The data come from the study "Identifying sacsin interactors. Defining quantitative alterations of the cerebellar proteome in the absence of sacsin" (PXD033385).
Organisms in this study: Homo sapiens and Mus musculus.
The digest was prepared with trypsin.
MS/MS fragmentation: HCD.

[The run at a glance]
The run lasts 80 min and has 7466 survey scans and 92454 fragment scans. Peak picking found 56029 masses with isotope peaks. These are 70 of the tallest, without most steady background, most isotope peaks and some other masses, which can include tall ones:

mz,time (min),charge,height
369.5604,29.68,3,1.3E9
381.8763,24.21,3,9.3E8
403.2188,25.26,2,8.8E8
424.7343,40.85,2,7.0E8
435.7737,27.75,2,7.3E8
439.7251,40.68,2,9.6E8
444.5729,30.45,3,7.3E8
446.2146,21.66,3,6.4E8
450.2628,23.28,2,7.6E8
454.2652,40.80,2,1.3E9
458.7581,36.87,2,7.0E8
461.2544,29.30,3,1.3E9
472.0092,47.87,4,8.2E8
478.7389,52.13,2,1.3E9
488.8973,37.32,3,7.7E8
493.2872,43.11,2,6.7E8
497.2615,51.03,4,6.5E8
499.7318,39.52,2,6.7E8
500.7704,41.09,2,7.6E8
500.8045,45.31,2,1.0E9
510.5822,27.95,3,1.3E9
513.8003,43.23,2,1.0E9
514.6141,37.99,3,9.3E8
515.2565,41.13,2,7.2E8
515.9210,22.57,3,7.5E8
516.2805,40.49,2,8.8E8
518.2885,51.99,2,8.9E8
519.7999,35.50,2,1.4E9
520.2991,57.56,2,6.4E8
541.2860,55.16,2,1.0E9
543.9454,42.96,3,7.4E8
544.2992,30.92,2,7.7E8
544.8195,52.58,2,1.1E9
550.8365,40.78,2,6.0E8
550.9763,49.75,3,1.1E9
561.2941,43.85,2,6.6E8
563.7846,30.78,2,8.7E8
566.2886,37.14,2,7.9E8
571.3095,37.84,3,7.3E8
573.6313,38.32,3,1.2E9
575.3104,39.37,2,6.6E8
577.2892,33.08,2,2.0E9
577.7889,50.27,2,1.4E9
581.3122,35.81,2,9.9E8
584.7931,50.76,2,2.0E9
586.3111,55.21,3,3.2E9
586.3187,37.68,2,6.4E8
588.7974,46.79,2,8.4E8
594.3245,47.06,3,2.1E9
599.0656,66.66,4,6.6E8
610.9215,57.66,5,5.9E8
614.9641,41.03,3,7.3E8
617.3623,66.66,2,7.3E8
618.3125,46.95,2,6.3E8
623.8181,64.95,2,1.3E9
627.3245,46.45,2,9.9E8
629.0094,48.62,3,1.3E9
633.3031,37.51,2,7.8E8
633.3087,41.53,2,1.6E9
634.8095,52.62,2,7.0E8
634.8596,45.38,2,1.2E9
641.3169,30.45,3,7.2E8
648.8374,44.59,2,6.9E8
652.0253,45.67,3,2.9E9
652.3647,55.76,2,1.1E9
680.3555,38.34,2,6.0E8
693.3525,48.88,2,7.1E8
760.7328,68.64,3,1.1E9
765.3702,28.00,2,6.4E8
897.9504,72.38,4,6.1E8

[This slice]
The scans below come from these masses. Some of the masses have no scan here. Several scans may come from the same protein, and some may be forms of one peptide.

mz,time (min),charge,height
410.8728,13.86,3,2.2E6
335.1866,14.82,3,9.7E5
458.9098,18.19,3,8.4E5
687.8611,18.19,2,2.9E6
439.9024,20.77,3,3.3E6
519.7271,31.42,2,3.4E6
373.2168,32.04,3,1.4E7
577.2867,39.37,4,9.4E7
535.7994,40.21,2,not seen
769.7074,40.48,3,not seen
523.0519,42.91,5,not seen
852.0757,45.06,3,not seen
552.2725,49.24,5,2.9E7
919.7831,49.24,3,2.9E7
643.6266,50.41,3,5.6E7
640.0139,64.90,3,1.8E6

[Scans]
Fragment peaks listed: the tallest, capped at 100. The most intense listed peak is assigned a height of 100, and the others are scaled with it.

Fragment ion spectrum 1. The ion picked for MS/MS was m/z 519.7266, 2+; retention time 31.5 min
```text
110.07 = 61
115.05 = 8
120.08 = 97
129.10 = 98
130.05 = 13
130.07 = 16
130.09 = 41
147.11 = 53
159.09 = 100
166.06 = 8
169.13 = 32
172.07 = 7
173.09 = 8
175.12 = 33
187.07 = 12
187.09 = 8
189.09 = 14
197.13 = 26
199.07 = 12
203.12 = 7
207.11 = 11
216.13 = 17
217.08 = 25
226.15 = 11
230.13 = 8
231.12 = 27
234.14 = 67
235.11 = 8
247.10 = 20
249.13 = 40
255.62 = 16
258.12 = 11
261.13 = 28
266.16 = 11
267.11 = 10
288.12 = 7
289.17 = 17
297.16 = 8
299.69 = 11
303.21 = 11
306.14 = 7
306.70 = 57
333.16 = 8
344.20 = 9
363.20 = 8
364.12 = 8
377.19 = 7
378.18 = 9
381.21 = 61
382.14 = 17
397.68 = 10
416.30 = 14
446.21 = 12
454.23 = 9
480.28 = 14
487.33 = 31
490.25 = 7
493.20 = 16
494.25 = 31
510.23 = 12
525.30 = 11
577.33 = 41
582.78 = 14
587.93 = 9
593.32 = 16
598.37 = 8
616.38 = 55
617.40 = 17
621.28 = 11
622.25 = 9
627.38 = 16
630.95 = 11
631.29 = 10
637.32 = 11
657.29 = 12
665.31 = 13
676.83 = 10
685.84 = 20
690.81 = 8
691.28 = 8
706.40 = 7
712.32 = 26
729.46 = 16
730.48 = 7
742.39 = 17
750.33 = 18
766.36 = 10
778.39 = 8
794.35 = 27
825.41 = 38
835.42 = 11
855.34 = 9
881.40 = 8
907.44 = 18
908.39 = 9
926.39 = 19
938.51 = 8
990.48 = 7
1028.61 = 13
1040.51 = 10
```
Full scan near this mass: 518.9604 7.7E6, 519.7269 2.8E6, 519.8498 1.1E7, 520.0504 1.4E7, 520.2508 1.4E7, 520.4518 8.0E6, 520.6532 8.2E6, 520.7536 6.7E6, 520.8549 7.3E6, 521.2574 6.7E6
Sequence: no confident match
Several fragments fit a peptide of similar m/z: KHEDESEAWLHRQNEEPVFSK, charge 5, m/z 519.85; its peaks: y1 147.11, y2 234.14, b2 266.16, y3 381.21, y4 480.28, b4 510.23, y5 577.33, y7 835.42, b7 855.34, b8 926.39

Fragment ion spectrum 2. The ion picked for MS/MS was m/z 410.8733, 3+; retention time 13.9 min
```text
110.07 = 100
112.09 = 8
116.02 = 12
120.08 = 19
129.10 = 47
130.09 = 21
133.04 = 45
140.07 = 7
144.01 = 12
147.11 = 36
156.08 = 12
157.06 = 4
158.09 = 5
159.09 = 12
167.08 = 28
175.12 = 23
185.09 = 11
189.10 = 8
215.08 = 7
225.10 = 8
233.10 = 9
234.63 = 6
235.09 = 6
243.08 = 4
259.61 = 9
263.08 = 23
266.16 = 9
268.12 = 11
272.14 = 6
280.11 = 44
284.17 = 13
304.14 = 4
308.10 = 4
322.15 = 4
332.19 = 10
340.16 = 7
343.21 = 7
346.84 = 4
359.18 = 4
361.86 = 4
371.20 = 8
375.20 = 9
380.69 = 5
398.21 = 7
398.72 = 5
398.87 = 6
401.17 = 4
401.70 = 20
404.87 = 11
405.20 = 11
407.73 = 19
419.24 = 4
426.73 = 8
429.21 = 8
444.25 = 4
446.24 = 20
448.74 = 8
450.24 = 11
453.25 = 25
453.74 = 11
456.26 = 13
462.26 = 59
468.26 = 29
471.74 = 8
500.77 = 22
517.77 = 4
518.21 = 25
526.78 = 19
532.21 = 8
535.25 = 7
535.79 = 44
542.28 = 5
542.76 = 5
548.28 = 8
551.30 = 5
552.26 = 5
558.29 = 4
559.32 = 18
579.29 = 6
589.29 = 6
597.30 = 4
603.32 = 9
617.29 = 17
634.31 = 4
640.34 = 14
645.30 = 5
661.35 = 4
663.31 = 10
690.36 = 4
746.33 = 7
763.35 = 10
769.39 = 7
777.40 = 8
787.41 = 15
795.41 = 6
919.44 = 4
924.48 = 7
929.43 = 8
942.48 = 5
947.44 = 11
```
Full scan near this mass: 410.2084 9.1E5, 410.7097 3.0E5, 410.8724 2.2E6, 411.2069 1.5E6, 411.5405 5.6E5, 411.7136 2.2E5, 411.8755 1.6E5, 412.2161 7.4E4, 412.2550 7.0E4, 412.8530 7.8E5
Sequence: C[Carbamidomethyl]FARVEPSHK (prob. 99%)
Protein: Sarcoplasmic/endoplasmic reticulum calcium ATPase 2 (Atp2a2, O55143) (or a close relative)
What each peak is:
y1: 147.11
y2: 284.17
y3: 371.20
y4: 468.26
y4++: 234.63
y5: 597.30
y7++: 426.73
y8++: 462.26
y9++: 535.79
b2: 308.10
b4: 535.25
b4++: 268.12
b5: 634.31
b6: 763.35
b8: 947.44
y1-H2O: 129.10
y1-NH3: 130.09
y2-H2O: 266.16
y4-H2O: 450.24
y5-H2O: 579.29
y8-H2O++: 453.25
y8-NH3++: 453.74
y9-H2O++: 526.78
b4-NH3: 518.21
b4-NH3++: 259.61
b6-NH3: 746.33
b8-H2O: 929.43
a1: 133.04
a2: 280.11
a8: 919.44
precursor-H2O+++: 404.87
int. PS-H2O: 167.08
int. PS: 185.09
int. SH: 225.10
int. PSH-H2O: 304.14
int. PSH: 322.15
int. ARVE: 456.26
H immonium: 110.07
R-NH3 immonium: 112.09
F immonium: 120.08
precursor-H2O+++ M+1: 405.20

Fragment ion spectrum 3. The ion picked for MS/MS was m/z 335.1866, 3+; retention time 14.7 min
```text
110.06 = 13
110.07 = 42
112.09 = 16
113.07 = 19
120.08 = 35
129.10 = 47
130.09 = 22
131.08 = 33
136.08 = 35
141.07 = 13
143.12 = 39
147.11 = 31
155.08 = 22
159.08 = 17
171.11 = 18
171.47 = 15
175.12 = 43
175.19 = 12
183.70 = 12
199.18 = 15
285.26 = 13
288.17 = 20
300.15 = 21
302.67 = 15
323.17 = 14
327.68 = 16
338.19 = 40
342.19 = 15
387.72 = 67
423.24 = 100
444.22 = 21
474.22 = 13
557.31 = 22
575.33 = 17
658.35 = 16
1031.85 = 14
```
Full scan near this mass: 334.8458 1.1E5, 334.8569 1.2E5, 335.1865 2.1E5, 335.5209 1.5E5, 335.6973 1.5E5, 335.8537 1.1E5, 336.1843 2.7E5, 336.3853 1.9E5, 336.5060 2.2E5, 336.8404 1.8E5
Sequence: GTAVAIC[Carbamidomethyl]RR (prob. 95%)
Protein: Sarcoplasmic/endoplasmic reticulum calcium ATPase 2 (Atp2a2, O55143) (or a close relative)
What each peak is:
y1: 175.12
y4++: 302.67
y5++: 338.19
y6++: 387.72
y7++: 423.24
b2: 159.08
y5-NH3: 658.35
b2-H2O: 141.07
a2: 131.08
R-NH3 immonium: 112.09

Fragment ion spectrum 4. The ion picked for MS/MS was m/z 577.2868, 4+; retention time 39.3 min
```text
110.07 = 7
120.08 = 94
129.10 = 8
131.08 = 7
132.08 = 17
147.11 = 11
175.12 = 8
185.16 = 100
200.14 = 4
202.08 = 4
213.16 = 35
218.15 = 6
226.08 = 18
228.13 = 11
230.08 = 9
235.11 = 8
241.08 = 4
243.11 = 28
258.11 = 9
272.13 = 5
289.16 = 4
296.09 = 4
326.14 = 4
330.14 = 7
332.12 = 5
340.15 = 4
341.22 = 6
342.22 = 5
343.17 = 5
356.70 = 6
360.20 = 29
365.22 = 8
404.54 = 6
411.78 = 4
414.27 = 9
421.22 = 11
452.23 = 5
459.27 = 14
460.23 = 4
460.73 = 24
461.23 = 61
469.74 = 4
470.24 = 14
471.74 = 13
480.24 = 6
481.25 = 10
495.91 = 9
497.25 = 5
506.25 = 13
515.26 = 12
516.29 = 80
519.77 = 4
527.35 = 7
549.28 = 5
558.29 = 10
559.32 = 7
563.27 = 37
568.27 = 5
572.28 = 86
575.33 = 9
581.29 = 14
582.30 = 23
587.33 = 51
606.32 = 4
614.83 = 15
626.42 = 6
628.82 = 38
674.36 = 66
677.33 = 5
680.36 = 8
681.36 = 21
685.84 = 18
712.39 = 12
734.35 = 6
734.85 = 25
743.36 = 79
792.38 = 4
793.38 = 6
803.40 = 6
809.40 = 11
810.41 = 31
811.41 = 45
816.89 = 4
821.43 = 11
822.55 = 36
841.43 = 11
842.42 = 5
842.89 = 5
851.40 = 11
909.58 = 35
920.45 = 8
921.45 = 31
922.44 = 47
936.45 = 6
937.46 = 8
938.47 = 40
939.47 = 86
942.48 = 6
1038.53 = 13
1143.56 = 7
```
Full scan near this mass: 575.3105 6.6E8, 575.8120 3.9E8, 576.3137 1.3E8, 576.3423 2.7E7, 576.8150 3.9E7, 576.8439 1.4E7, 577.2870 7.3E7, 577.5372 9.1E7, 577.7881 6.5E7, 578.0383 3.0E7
Sequence: RLTGFHETSNINDFSAGVANR (prob. 99%)
Protein: Glutamine synthetase (Glul, P15105)
What each peak is:
y1: 175.12
y2: 289.16
y3: 360.20
y4: 459.27
y5: 516.29
y6: 587.33
y7: 674.36
y8: 821.43
y9: 936.45
y11++: 582.30
b5: 575.33
b6: 712.39
b6++: 356.70
b7: 841.43
b7++: 421.22
b8: 942.48
b8++: 471.74
b9++: 515.26
b10: 1143.56
b10++: 572.28
b11++: 628.82
b12++: 685.84
b13++: 743.36
b13+++: 495.91
b14++: 816.89
y2-NH3: 272.13
b9-H2O++: 506.25
b10-H2O++: 563.27
b12-NH3++: 677.33
b13-H2O++: 734.35
b13-NH3++: 734.85
b15-H2O++: 851.40
int. NI-CO: 200.14
int. SN: 202.08
int. NI: 228.13
int. ND: 230.08
int. FS: 235.11
H immonium: 110.07
F immonium: 120.08

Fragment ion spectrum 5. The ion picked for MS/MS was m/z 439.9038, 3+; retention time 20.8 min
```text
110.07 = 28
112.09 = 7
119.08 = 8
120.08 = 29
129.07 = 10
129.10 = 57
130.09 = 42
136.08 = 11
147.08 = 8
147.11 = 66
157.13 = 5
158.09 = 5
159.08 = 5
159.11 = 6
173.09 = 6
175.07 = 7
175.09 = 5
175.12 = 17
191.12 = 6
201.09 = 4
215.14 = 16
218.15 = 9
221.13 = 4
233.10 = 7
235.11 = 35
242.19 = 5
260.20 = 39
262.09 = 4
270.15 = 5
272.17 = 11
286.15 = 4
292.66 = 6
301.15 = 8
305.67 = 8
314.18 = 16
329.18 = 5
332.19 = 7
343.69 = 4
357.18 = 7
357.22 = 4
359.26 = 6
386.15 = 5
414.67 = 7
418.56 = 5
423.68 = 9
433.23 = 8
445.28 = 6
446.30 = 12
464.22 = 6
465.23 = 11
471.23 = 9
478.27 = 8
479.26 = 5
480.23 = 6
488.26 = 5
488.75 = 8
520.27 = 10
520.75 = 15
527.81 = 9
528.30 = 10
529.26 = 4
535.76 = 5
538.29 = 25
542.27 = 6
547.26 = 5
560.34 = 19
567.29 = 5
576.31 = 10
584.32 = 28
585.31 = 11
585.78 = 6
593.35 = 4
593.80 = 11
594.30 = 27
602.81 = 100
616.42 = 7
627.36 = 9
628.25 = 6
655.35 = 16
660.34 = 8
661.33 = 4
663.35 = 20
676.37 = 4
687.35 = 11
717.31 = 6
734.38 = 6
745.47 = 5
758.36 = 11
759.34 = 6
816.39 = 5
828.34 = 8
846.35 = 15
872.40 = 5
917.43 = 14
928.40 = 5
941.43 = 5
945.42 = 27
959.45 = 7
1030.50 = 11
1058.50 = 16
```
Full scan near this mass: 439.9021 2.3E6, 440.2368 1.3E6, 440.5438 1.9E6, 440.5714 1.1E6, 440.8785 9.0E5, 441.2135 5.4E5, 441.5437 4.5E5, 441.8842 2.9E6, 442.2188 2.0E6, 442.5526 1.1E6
Sequence: IERANACNSVIK (prob. 99%)
Protein: Sarcoplasmic/endoplasmic reticulum calcium ATPase 2 (Atp2a2, O55143)
What each peak is:
y1: 147.11
y2: 260.20
y3: 359.26
y4: 446.30
y5: 560.34
y6: 663.35
y7: 734.38
y10++: 538.29
y11++: 602.81
b5: 584.32
b5++: 292.66
b6: 655.35
b7: 758.36
b8: 872.40
b10: 1058.50
y1-H2O: 129.10
y1-NH3: 130.09
y2-H2O: 242.19
y11-H2O++: 593.80
y11-NH3++: 594.30
b3-H2O++: 191.12
b5-NH3: 567.29
b9-H2O: 941.43
b10-H2O++: 520.75
a2: 215.14
a6: 627.36
int. ER: 286.15
int. NSV: 301.15
int. ERAN: 471.23
R-NH3 immonium: 112.09

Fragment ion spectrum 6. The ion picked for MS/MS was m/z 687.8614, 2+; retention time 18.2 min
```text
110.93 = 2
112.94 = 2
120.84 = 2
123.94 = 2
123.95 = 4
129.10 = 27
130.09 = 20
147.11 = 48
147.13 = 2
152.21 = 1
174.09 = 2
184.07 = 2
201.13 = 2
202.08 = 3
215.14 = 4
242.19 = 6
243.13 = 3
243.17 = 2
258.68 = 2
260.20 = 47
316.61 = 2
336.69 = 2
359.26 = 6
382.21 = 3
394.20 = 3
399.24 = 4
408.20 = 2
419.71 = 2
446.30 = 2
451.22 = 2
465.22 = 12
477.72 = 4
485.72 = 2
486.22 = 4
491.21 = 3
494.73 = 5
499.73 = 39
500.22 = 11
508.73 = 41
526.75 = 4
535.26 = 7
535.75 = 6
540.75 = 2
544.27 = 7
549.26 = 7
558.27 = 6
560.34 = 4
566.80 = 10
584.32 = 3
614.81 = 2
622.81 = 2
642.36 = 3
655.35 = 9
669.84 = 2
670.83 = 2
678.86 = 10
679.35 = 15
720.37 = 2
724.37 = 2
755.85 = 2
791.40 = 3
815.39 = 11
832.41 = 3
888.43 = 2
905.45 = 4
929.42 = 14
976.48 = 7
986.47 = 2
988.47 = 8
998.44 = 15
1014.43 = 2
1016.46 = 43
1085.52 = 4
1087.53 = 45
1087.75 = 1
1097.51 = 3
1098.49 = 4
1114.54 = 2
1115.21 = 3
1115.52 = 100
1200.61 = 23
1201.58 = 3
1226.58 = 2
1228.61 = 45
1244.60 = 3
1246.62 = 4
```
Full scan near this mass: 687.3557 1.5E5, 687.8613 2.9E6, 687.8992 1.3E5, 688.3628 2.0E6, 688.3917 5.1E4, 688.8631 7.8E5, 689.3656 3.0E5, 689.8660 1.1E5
Compared with scan 5, this peptide measures about 57.02 Da heavier. The peaks in common include that scan's b5, b6, y1, y2, y3, y4 and y5. Shifted by that mass, divided by the ion's charge: scan 5's b7 to 815.39, b8 to 929.42, b10 to 1115.52, y6 to 720.37, y10++ to 566.80.
Sequence: IERANAC[Carbamidomethyl]NSVIK (prob. 99%)
Protein: Sarcoplasmic/endoplasmic reticulum calcium ATPase 2 (Atp2a2, O55143)
What each peak is:
y1: 147.11
y2: 260.20
y3: 359.26
y4: 446.30
y5: 560.34
y6: 720.37
y8: 905.45
y9: 976.48
y10++: 566.80
b2: 243.13
b3: 399.24
b5: 584.32
b6: 655.35
b7: 815.39
b7++: 408.20
b8: 929.42
b8++: 465.22
b9: 1016.46
b9++: 508.73
b10: 1115.52
b10++: 558.27
b11: 1228.61
b11++: 614.81
y1-H2O: 129.10
y1-NH3: 130.09
y2-H2O: 242.19
y8-NH3: 888.43
y11-NH3: 1244.60
y11-NH3++: 622.81
b3-NH3: 382.21
b9-H2O: 998.44
b9-H2O++: 499.73
b9-NH3++: 500.22
b10-H2O: 1097.51
b10-NH3: 1098.49
b10-H2O++: 549.26
a2: 215.14
a9: 988.47
a10: 1087.53
a11: 1200.61
precursor-H2O++: 678.86
precursor-NH3++: 679.35
int. NS-CO: 174.09
int. NS-H2O: 184.07
int. NS: 202.08

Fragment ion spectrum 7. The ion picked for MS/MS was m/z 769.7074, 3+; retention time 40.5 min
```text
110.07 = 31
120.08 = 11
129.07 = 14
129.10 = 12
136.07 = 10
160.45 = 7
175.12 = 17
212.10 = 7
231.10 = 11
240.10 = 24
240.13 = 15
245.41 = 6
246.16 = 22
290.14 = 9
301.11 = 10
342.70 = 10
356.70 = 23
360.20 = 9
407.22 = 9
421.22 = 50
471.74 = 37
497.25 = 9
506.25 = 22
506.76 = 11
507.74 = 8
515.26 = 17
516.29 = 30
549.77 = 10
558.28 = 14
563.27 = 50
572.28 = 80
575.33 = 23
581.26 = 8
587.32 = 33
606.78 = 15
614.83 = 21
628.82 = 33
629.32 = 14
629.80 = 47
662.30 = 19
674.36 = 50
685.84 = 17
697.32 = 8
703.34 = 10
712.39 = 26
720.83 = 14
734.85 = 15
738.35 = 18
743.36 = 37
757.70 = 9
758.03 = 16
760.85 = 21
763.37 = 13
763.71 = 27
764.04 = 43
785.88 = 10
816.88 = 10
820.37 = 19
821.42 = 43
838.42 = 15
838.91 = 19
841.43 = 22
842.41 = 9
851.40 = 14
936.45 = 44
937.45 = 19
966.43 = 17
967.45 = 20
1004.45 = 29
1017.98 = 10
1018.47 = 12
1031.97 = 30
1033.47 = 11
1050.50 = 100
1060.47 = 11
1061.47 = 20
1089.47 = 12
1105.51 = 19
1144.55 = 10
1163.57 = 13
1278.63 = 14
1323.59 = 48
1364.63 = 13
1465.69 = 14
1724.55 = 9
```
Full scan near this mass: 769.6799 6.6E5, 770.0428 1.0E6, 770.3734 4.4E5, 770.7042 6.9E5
Sequence: RLTGFHETSNINDFSAGVANR with an M+1 precursor (prob. 90%)
Protein: Glutamine synthetase (Glul, P15105)
What each peak is:
y1: 175.12
y3: 360.20
y5: 516.29
y6: 587.32
y7: 674.36
y8: 821.42
y9: 936.45
y10: 1050.50
y11: 1163.57
y13: 1364.63
y14: 1465.69
b5: 575.33
b6: 712.39
b6++: 356.70
b7: 841.43
b7++: 421.22
b8++: 471.74
b9++: 515.26
b10++: 572.28
b11++: 628.82
b12++: 685.84
b13++: 743.36
b14++: 816.88
y10-NH3: 1033.47
b9-H2O++: 506.25
b10-H2O++: 563.27
b13-NH3++: 734.85
b15-H2O++: 851.40
precursor-H2O+++: 763.37
precursor-NH3+++: 763.71
int. AG: 129.07
int. ET: 231.10
H immonium: 110.07
F immonium: 120.08
precursor-NH3+++ M+1: 764.04

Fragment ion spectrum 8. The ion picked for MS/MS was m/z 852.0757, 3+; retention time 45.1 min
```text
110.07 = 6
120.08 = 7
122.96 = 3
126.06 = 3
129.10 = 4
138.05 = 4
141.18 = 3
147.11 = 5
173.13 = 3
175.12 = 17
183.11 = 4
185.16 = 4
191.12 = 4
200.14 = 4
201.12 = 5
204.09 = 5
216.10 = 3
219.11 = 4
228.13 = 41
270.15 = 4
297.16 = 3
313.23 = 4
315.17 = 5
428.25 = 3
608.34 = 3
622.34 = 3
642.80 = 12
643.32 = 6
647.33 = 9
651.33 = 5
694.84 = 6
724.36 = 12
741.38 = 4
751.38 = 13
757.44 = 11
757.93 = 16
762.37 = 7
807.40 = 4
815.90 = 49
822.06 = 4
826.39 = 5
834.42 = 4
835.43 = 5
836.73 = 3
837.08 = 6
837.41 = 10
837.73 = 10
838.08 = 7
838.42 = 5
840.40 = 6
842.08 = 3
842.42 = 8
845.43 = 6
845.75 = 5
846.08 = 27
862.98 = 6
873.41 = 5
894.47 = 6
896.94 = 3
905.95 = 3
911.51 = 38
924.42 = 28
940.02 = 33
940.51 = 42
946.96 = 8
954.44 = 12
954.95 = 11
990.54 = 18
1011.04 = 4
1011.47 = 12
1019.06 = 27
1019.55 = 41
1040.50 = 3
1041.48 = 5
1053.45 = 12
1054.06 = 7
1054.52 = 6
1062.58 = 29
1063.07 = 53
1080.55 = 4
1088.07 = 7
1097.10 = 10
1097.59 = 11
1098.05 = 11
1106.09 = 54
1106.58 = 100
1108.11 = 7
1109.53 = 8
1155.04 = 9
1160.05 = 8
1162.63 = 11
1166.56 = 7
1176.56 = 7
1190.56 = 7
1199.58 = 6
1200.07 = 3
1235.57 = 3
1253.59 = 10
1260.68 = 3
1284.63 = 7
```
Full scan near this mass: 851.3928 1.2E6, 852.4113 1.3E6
Sequence: AFTGREFDELSPSAQRDACLNAR (prob. 99%)
Protein: Sarcoplasmic/endoplasmic reticulum calcium ATPase 2 (Atp2a2, O55143)
What each peak is:
y1: 175.12
y6: 647.33
y7: 762.37
y12++: 651.33
y13++: 694.84
y14++: 751.38
y15++: 815.90
y16++: 873.41
y17++: 946.96
y18++: 1011.47
b2: 219.11
b8: 924.42
b9: 1053.45
b10: 1166.56
b11: 1253.59
b16++: 896.94
b17++: 954.44
b19++: 1041.48
b21++: 1155.04
b22++: 1190.56
y12-NH3: 1284.63
y12-NH3++: 642.80
y15-NH3++: 807.40
y20-NH3++: 1109.53
y21-NH3++: 1160.05
b11-H2O: 1235.57
a2: 191.12
precursor-H2O+++: 846.08
F immonium: 120.08

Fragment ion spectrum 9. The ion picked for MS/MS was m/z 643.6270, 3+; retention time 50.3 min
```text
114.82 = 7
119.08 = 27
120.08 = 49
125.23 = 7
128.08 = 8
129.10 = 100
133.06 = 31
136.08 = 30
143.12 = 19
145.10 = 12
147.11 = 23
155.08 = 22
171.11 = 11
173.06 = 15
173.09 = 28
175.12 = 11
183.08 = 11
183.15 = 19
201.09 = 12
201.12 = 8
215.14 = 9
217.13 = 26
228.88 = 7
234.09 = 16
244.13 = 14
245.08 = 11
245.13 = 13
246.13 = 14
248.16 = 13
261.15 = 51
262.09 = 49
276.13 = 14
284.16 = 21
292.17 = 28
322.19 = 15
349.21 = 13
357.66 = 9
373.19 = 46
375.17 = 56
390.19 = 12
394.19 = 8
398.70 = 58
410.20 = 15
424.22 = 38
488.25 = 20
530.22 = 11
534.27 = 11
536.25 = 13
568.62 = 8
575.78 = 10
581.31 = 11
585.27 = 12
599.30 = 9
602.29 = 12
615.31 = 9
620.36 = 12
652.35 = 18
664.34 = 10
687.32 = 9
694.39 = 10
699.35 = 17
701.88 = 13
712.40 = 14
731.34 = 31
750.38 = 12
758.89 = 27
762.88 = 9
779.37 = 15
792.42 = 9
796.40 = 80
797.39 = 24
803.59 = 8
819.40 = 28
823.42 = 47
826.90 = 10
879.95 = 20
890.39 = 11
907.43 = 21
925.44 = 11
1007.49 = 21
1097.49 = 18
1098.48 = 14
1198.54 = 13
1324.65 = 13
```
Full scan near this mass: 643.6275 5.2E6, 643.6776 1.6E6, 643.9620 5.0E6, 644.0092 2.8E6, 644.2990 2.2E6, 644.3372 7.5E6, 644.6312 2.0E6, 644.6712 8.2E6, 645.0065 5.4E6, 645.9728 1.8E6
Sequence: TC[Carbamidomethyl]LLNETGDEPFQYKN (prob. 99%)
Protein: Glutamine synthetase (Glul, P15105)
What each peak is:
y1: 133.06
y2: 261.15
y3: 424.22
y5: 699.35
y6: 796.40
y6++: 398.70
y7: 925.44
y9: 1097.49
y10: 1198.54
b2: 262.09
b3: 375.17
b4: 488.25
b6: 731.34
y2-NH3: 244.13
y4-H2O: 534.27
y6-NH3: 779.37
y6-NH3++: 390.19
y7-H2O: 907.43
b5-NH3: 585.27
b15-NH3++: 890.39
a2: 234.09
int. PFQ: 373.19
int. PFQYK: 664.34
F immonium: 120.08
Y immonium: 136.08

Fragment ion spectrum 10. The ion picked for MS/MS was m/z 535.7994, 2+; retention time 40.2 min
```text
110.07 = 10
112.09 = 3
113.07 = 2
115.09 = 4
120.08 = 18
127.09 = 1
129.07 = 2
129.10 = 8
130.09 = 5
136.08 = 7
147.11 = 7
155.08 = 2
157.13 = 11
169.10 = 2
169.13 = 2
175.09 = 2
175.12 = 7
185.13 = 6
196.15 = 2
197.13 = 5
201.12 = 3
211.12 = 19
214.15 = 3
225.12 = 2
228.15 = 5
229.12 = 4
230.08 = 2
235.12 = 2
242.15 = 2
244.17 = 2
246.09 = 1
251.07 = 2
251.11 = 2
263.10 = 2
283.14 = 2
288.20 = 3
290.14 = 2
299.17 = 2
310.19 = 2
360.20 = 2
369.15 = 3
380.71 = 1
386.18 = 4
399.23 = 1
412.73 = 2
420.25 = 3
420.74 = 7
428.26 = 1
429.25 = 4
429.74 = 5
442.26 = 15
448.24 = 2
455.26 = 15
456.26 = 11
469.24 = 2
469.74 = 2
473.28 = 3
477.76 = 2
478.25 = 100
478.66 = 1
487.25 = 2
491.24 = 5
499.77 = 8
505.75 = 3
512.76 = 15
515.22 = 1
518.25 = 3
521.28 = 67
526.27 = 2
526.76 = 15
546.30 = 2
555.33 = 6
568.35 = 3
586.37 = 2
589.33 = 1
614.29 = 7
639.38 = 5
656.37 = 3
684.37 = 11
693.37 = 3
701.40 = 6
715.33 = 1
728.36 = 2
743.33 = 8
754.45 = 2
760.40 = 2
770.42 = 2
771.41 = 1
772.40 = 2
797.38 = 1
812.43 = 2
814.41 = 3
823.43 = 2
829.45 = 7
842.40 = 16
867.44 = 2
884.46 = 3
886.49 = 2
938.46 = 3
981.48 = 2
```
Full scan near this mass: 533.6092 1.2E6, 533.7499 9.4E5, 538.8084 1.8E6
Sequence: QIQDLLANR (prob. 90%)
Protein: Transforming growth factor-beta receptor-associated protein 1 (Tgfbrap1, Q3UR70)
What each peak is:
y1: 175.12
y3: 360.20
y4: 473.28
y5: 586.37
y6: 701.40
y7: 829.45
b2: 242.15
y4-NH3: 456.26
y6-NH3: 684.37
y7-NH3: 812.43
b2-NH3: 225.12
a2: 214.15
R-NH3 immonium: 112.09

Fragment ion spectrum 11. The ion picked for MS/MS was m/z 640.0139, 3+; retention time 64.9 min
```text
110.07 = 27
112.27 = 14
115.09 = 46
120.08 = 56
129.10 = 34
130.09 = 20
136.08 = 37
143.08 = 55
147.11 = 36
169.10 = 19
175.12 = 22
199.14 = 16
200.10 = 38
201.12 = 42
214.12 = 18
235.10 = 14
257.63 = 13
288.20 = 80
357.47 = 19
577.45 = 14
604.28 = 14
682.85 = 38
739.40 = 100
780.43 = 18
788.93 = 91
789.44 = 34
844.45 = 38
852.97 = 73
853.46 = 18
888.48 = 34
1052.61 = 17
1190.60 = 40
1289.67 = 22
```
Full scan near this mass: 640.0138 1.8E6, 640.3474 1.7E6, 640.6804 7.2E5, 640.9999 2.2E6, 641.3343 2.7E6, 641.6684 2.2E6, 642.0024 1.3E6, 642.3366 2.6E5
Sequence: AAAQVLNTLWQYRDLR (prob. 90%)
Protein: Plakophilin-4 (Pkp4, Q68FH0)
What each peak is:
y1: 175.12
y2: 288.20
y10++: 682.85
y11++: 739.40
y12++: 788.93
y13++: 852.97
y14++: 888.48
b2: 143.08
b3: 214.12
y12-NH3++: 780.43
y13-NH3++: 844.45
a2: 115.09
int. AQ: 200.10
Y immonium: 136.08

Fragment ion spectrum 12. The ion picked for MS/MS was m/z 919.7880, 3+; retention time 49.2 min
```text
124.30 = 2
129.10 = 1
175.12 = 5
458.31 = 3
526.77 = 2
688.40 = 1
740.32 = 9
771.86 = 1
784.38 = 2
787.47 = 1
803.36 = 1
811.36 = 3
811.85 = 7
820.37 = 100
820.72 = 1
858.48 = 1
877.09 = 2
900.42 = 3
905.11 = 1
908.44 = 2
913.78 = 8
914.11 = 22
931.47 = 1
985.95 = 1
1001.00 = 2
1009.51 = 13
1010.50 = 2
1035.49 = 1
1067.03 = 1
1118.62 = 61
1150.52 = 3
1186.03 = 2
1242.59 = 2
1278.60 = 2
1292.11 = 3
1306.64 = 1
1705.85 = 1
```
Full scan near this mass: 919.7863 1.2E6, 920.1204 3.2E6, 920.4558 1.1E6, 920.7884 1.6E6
Sequence: KGYFEDRRPSANCDPYAVTEAIVR (prob. 90%)
Protein: Glutamine synthetase (Glul, P15105)
What each peak is:
y1: 175.12
y4: 458.31
y6: 688.40
y7: 787.47
y10: 1118.62
y16: 1705.85
y17++: 931.47
y18++: 1009.51
y19++: 1067.03
y23+++: 877.09
b6: 740.32
b8++: 526.77
b14++: 820.37
b17++: 985.95
b18++: 1035.49
b20++: 1150.52
b21++: 1186.03
b22++: 1242.59
b23++: 1292.11
y18-NH3++: 1001.00
b14-H2O++: 811.36
b14-NH3++: 811.85
precursor-H2O+++: 913.78
precursor-NH3+++: 914.11

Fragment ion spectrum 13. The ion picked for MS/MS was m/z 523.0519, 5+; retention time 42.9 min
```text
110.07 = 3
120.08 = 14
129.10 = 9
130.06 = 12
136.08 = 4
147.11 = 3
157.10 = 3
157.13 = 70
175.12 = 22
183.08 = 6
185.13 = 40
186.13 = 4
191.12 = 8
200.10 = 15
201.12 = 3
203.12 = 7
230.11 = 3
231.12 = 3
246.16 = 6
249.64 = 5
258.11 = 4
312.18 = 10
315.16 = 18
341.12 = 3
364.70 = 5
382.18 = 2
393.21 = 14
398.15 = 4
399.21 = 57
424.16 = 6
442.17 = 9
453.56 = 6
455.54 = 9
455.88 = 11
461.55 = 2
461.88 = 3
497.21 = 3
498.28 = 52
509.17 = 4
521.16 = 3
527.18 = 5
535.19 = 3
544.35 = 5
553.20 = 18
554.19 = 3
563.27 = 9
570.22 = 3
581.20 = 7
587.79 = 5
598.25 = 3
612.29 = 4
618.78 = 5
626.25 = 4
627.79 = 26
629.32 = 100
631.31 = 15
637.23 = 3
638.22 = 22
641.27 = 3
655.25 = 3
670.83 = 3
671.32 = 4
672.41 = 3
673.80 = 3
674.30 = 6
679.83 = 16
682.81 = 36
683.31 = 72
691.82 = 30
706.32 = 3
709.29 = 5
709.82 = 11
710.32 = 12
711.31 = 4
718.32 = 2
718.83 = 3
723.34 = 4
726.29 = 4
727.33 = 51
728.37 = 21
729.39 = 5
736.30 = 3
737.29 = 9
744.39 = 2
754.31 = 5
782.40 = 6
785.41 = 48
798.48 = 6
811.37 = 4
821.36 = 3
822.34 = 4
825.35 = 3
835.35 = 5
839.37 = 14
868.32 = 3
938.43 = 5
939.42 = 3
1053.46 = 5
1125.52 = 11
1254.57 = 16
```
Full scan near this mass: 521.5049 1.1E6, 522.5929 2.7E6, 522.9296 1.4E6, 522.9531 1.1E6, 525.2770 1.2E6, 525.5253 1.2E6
Against scan 8, this peptide measures about 57.02 Da heavier. Recurring here: scan 8's b9 and y1. Shifted by that mass, divided by the ion's charge: that scan's y12++ to 679.83, y13++ to 723.34.
Sequence: AFTGREFDELSPSAQRDAC[Carbamidomethyl]LNAR (prob. 90%)
Protein: Sarcoplasmic/endoplasmic reticulum calcium ATPase 2 (Atp2a2, O55143)
What each peak is:
y1: 175.12
y2: 246.16
y10++: 587.79
y11++: 631.31
y12++: 679.83
y12+++: 453.56
y13++: 723.34
b9: 1053.46
y12-H2O++: 670.83
y12-NH3++: 671.32
b11-NH3++: 618.78
a2: 191.12
F immonium: 120.08

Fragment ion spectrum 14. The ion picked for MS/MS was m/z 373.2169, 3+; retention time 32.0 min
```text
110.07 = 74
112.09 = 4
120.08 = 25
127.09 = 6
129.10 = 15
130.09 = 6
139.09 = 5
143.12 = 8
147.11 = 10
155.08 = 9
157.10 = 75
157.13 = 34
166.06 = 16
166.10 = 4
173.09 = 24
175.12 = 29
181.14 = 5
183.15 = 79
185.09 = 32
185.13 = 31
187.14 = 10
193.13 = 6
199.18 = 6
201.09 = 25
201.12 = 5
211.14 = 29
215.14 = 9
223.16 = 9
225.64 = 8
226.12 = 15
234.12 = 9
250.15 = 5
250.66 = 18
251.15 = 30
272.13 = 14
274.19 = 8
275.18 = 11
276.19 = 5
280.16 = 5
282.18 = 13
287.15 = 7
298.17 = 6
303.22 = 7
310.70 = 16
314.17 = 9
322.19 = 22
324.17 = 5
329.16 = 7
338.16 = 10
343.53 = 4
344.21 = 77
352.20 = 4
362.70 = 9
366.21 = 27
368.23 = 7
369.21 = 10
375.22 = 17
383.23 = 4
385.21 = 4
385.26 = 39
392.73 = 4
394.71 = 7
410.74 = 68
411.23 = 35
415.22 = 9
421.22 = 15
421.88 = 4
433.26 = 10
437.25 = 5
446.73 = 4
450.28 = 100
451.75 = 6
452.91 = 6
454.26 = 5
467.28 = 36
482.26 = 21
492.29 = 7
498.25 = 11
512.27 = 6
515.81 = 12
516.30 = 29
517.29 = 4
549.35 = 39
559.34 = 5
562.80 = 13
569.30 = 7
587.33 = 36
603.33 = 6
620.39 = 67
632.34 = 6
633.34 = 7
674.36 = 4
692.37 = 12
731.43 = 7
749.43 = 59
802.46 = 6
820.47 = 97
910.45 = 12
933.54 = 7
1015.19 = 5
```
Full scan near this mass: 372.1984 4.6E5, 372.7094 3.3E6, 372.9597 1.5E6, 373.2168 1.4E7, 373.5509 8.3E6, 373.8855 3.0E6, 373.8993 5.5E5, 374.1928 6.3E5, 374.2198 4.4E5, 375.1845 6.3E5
Sequence: SPIAEAVFRK (prob. 99%)
Protein: Low molecular weight phosphotyrosine protein phosphatase (Acp1, Q9D358)
What each peak is:
y1: 147.11
y2: 303.22
y3: 450.28
y3++: 225.64
y4: 549.35
y4++: 275.18
y5: 620.39
y5++: 310.70
y6: 749.43
y6++: 375.22
y7: 820.47
y7++: 410.74
y8++: 467.28
y9++: 515.81
y9+++: 344.21
b2: 185.09
b3: 298.17
b4: 369.21
b5: 498.25
b6: 569.30
y1-H2O: 129.10
y1-NH3: 130.09
y3-NH3: 433.26
y6-H2O: 731.43
y6-H2O++: 366.21
y7-H2O: 802.46
b3-H2O: 280.16
a2: 157.10
int. IA-CO: 157.13
int. AE-CO: 173.09
int. PI-CO: 183.15
int. IA: 185.13
int. AE: 201.09
int. PI: 211.14
int. AEA: 272.13
int. PIA: 282.18
int. IAE: 314.17
int. IAEA: 385.21
int. PIAEA: 482.26
R-NH3 immonium: 112.09
F immonium: 120.08

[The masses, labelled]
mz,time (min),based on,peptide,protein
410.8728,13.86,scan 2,C[Carbamidomethyl]FARVEPSHK,Atp2a2 (or a close relative)
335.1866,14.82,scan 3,GTAVAIC[Carbamidomethyl]RR,Atp2a2 (or a close relative)
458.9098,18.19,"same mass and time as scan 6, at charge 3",IERANAC[Carbamidomethyl]NSVIK,Atp2a2
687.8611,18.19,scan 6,IERANAC[Carbamidomethyl]NSVIK,Atp2a2
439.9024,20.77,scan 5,IERANACNSVIK,Atp2a2
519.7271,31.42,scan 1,no label,-
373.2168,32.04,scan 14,SPIAEAVFRK,Acp1
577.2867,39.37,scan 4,RLTGFHETSNINDFSAGVANR,Glul
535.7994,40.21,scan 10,QIQDLLANR,Tgfbrap1
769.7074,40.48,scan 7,RLTGFHETSNINDFSAGVANR with an M+1 precursor,Glul
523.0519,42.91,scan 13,AFTGREFDELSPSAQRDAC[Carbamidomethyl]LNAR,Atp2a2
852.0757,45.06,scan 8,AFTGREFDELSPSAQRDACLNAR,Atp2a2
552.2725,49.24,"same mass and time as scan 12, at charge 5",KGYFEDRRPSANCDPYAVTEAIVR,Glul
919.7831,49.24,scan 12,KGYFEDRRPSANCDPYAVTEAIVR,Glul
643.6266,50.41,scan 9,TC[Carbamidomethyl]LLNETGDEPFQYKN,Glul
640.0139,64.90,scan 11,AAAQVLNTLWQYRDLR,Pkp4

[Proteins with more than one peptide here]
- Scans 2, 3, 5, 6, 8 and 13: 4 peptides of Sarcoplasmic/endoplasmic reticulum calcium ATPase 2 (Atp2a2, O55143). These scans cover residues 465-476, 629-637 and 651-683 of its 1044 residues. 2 of the peptides could also come from a close relative.
- Scans 4, 7, 9 and 12: 3 peptides of Glutamine synthetase (Glul, P15105). These scans cover residues 299-319 and 334-373 of its 373 residues.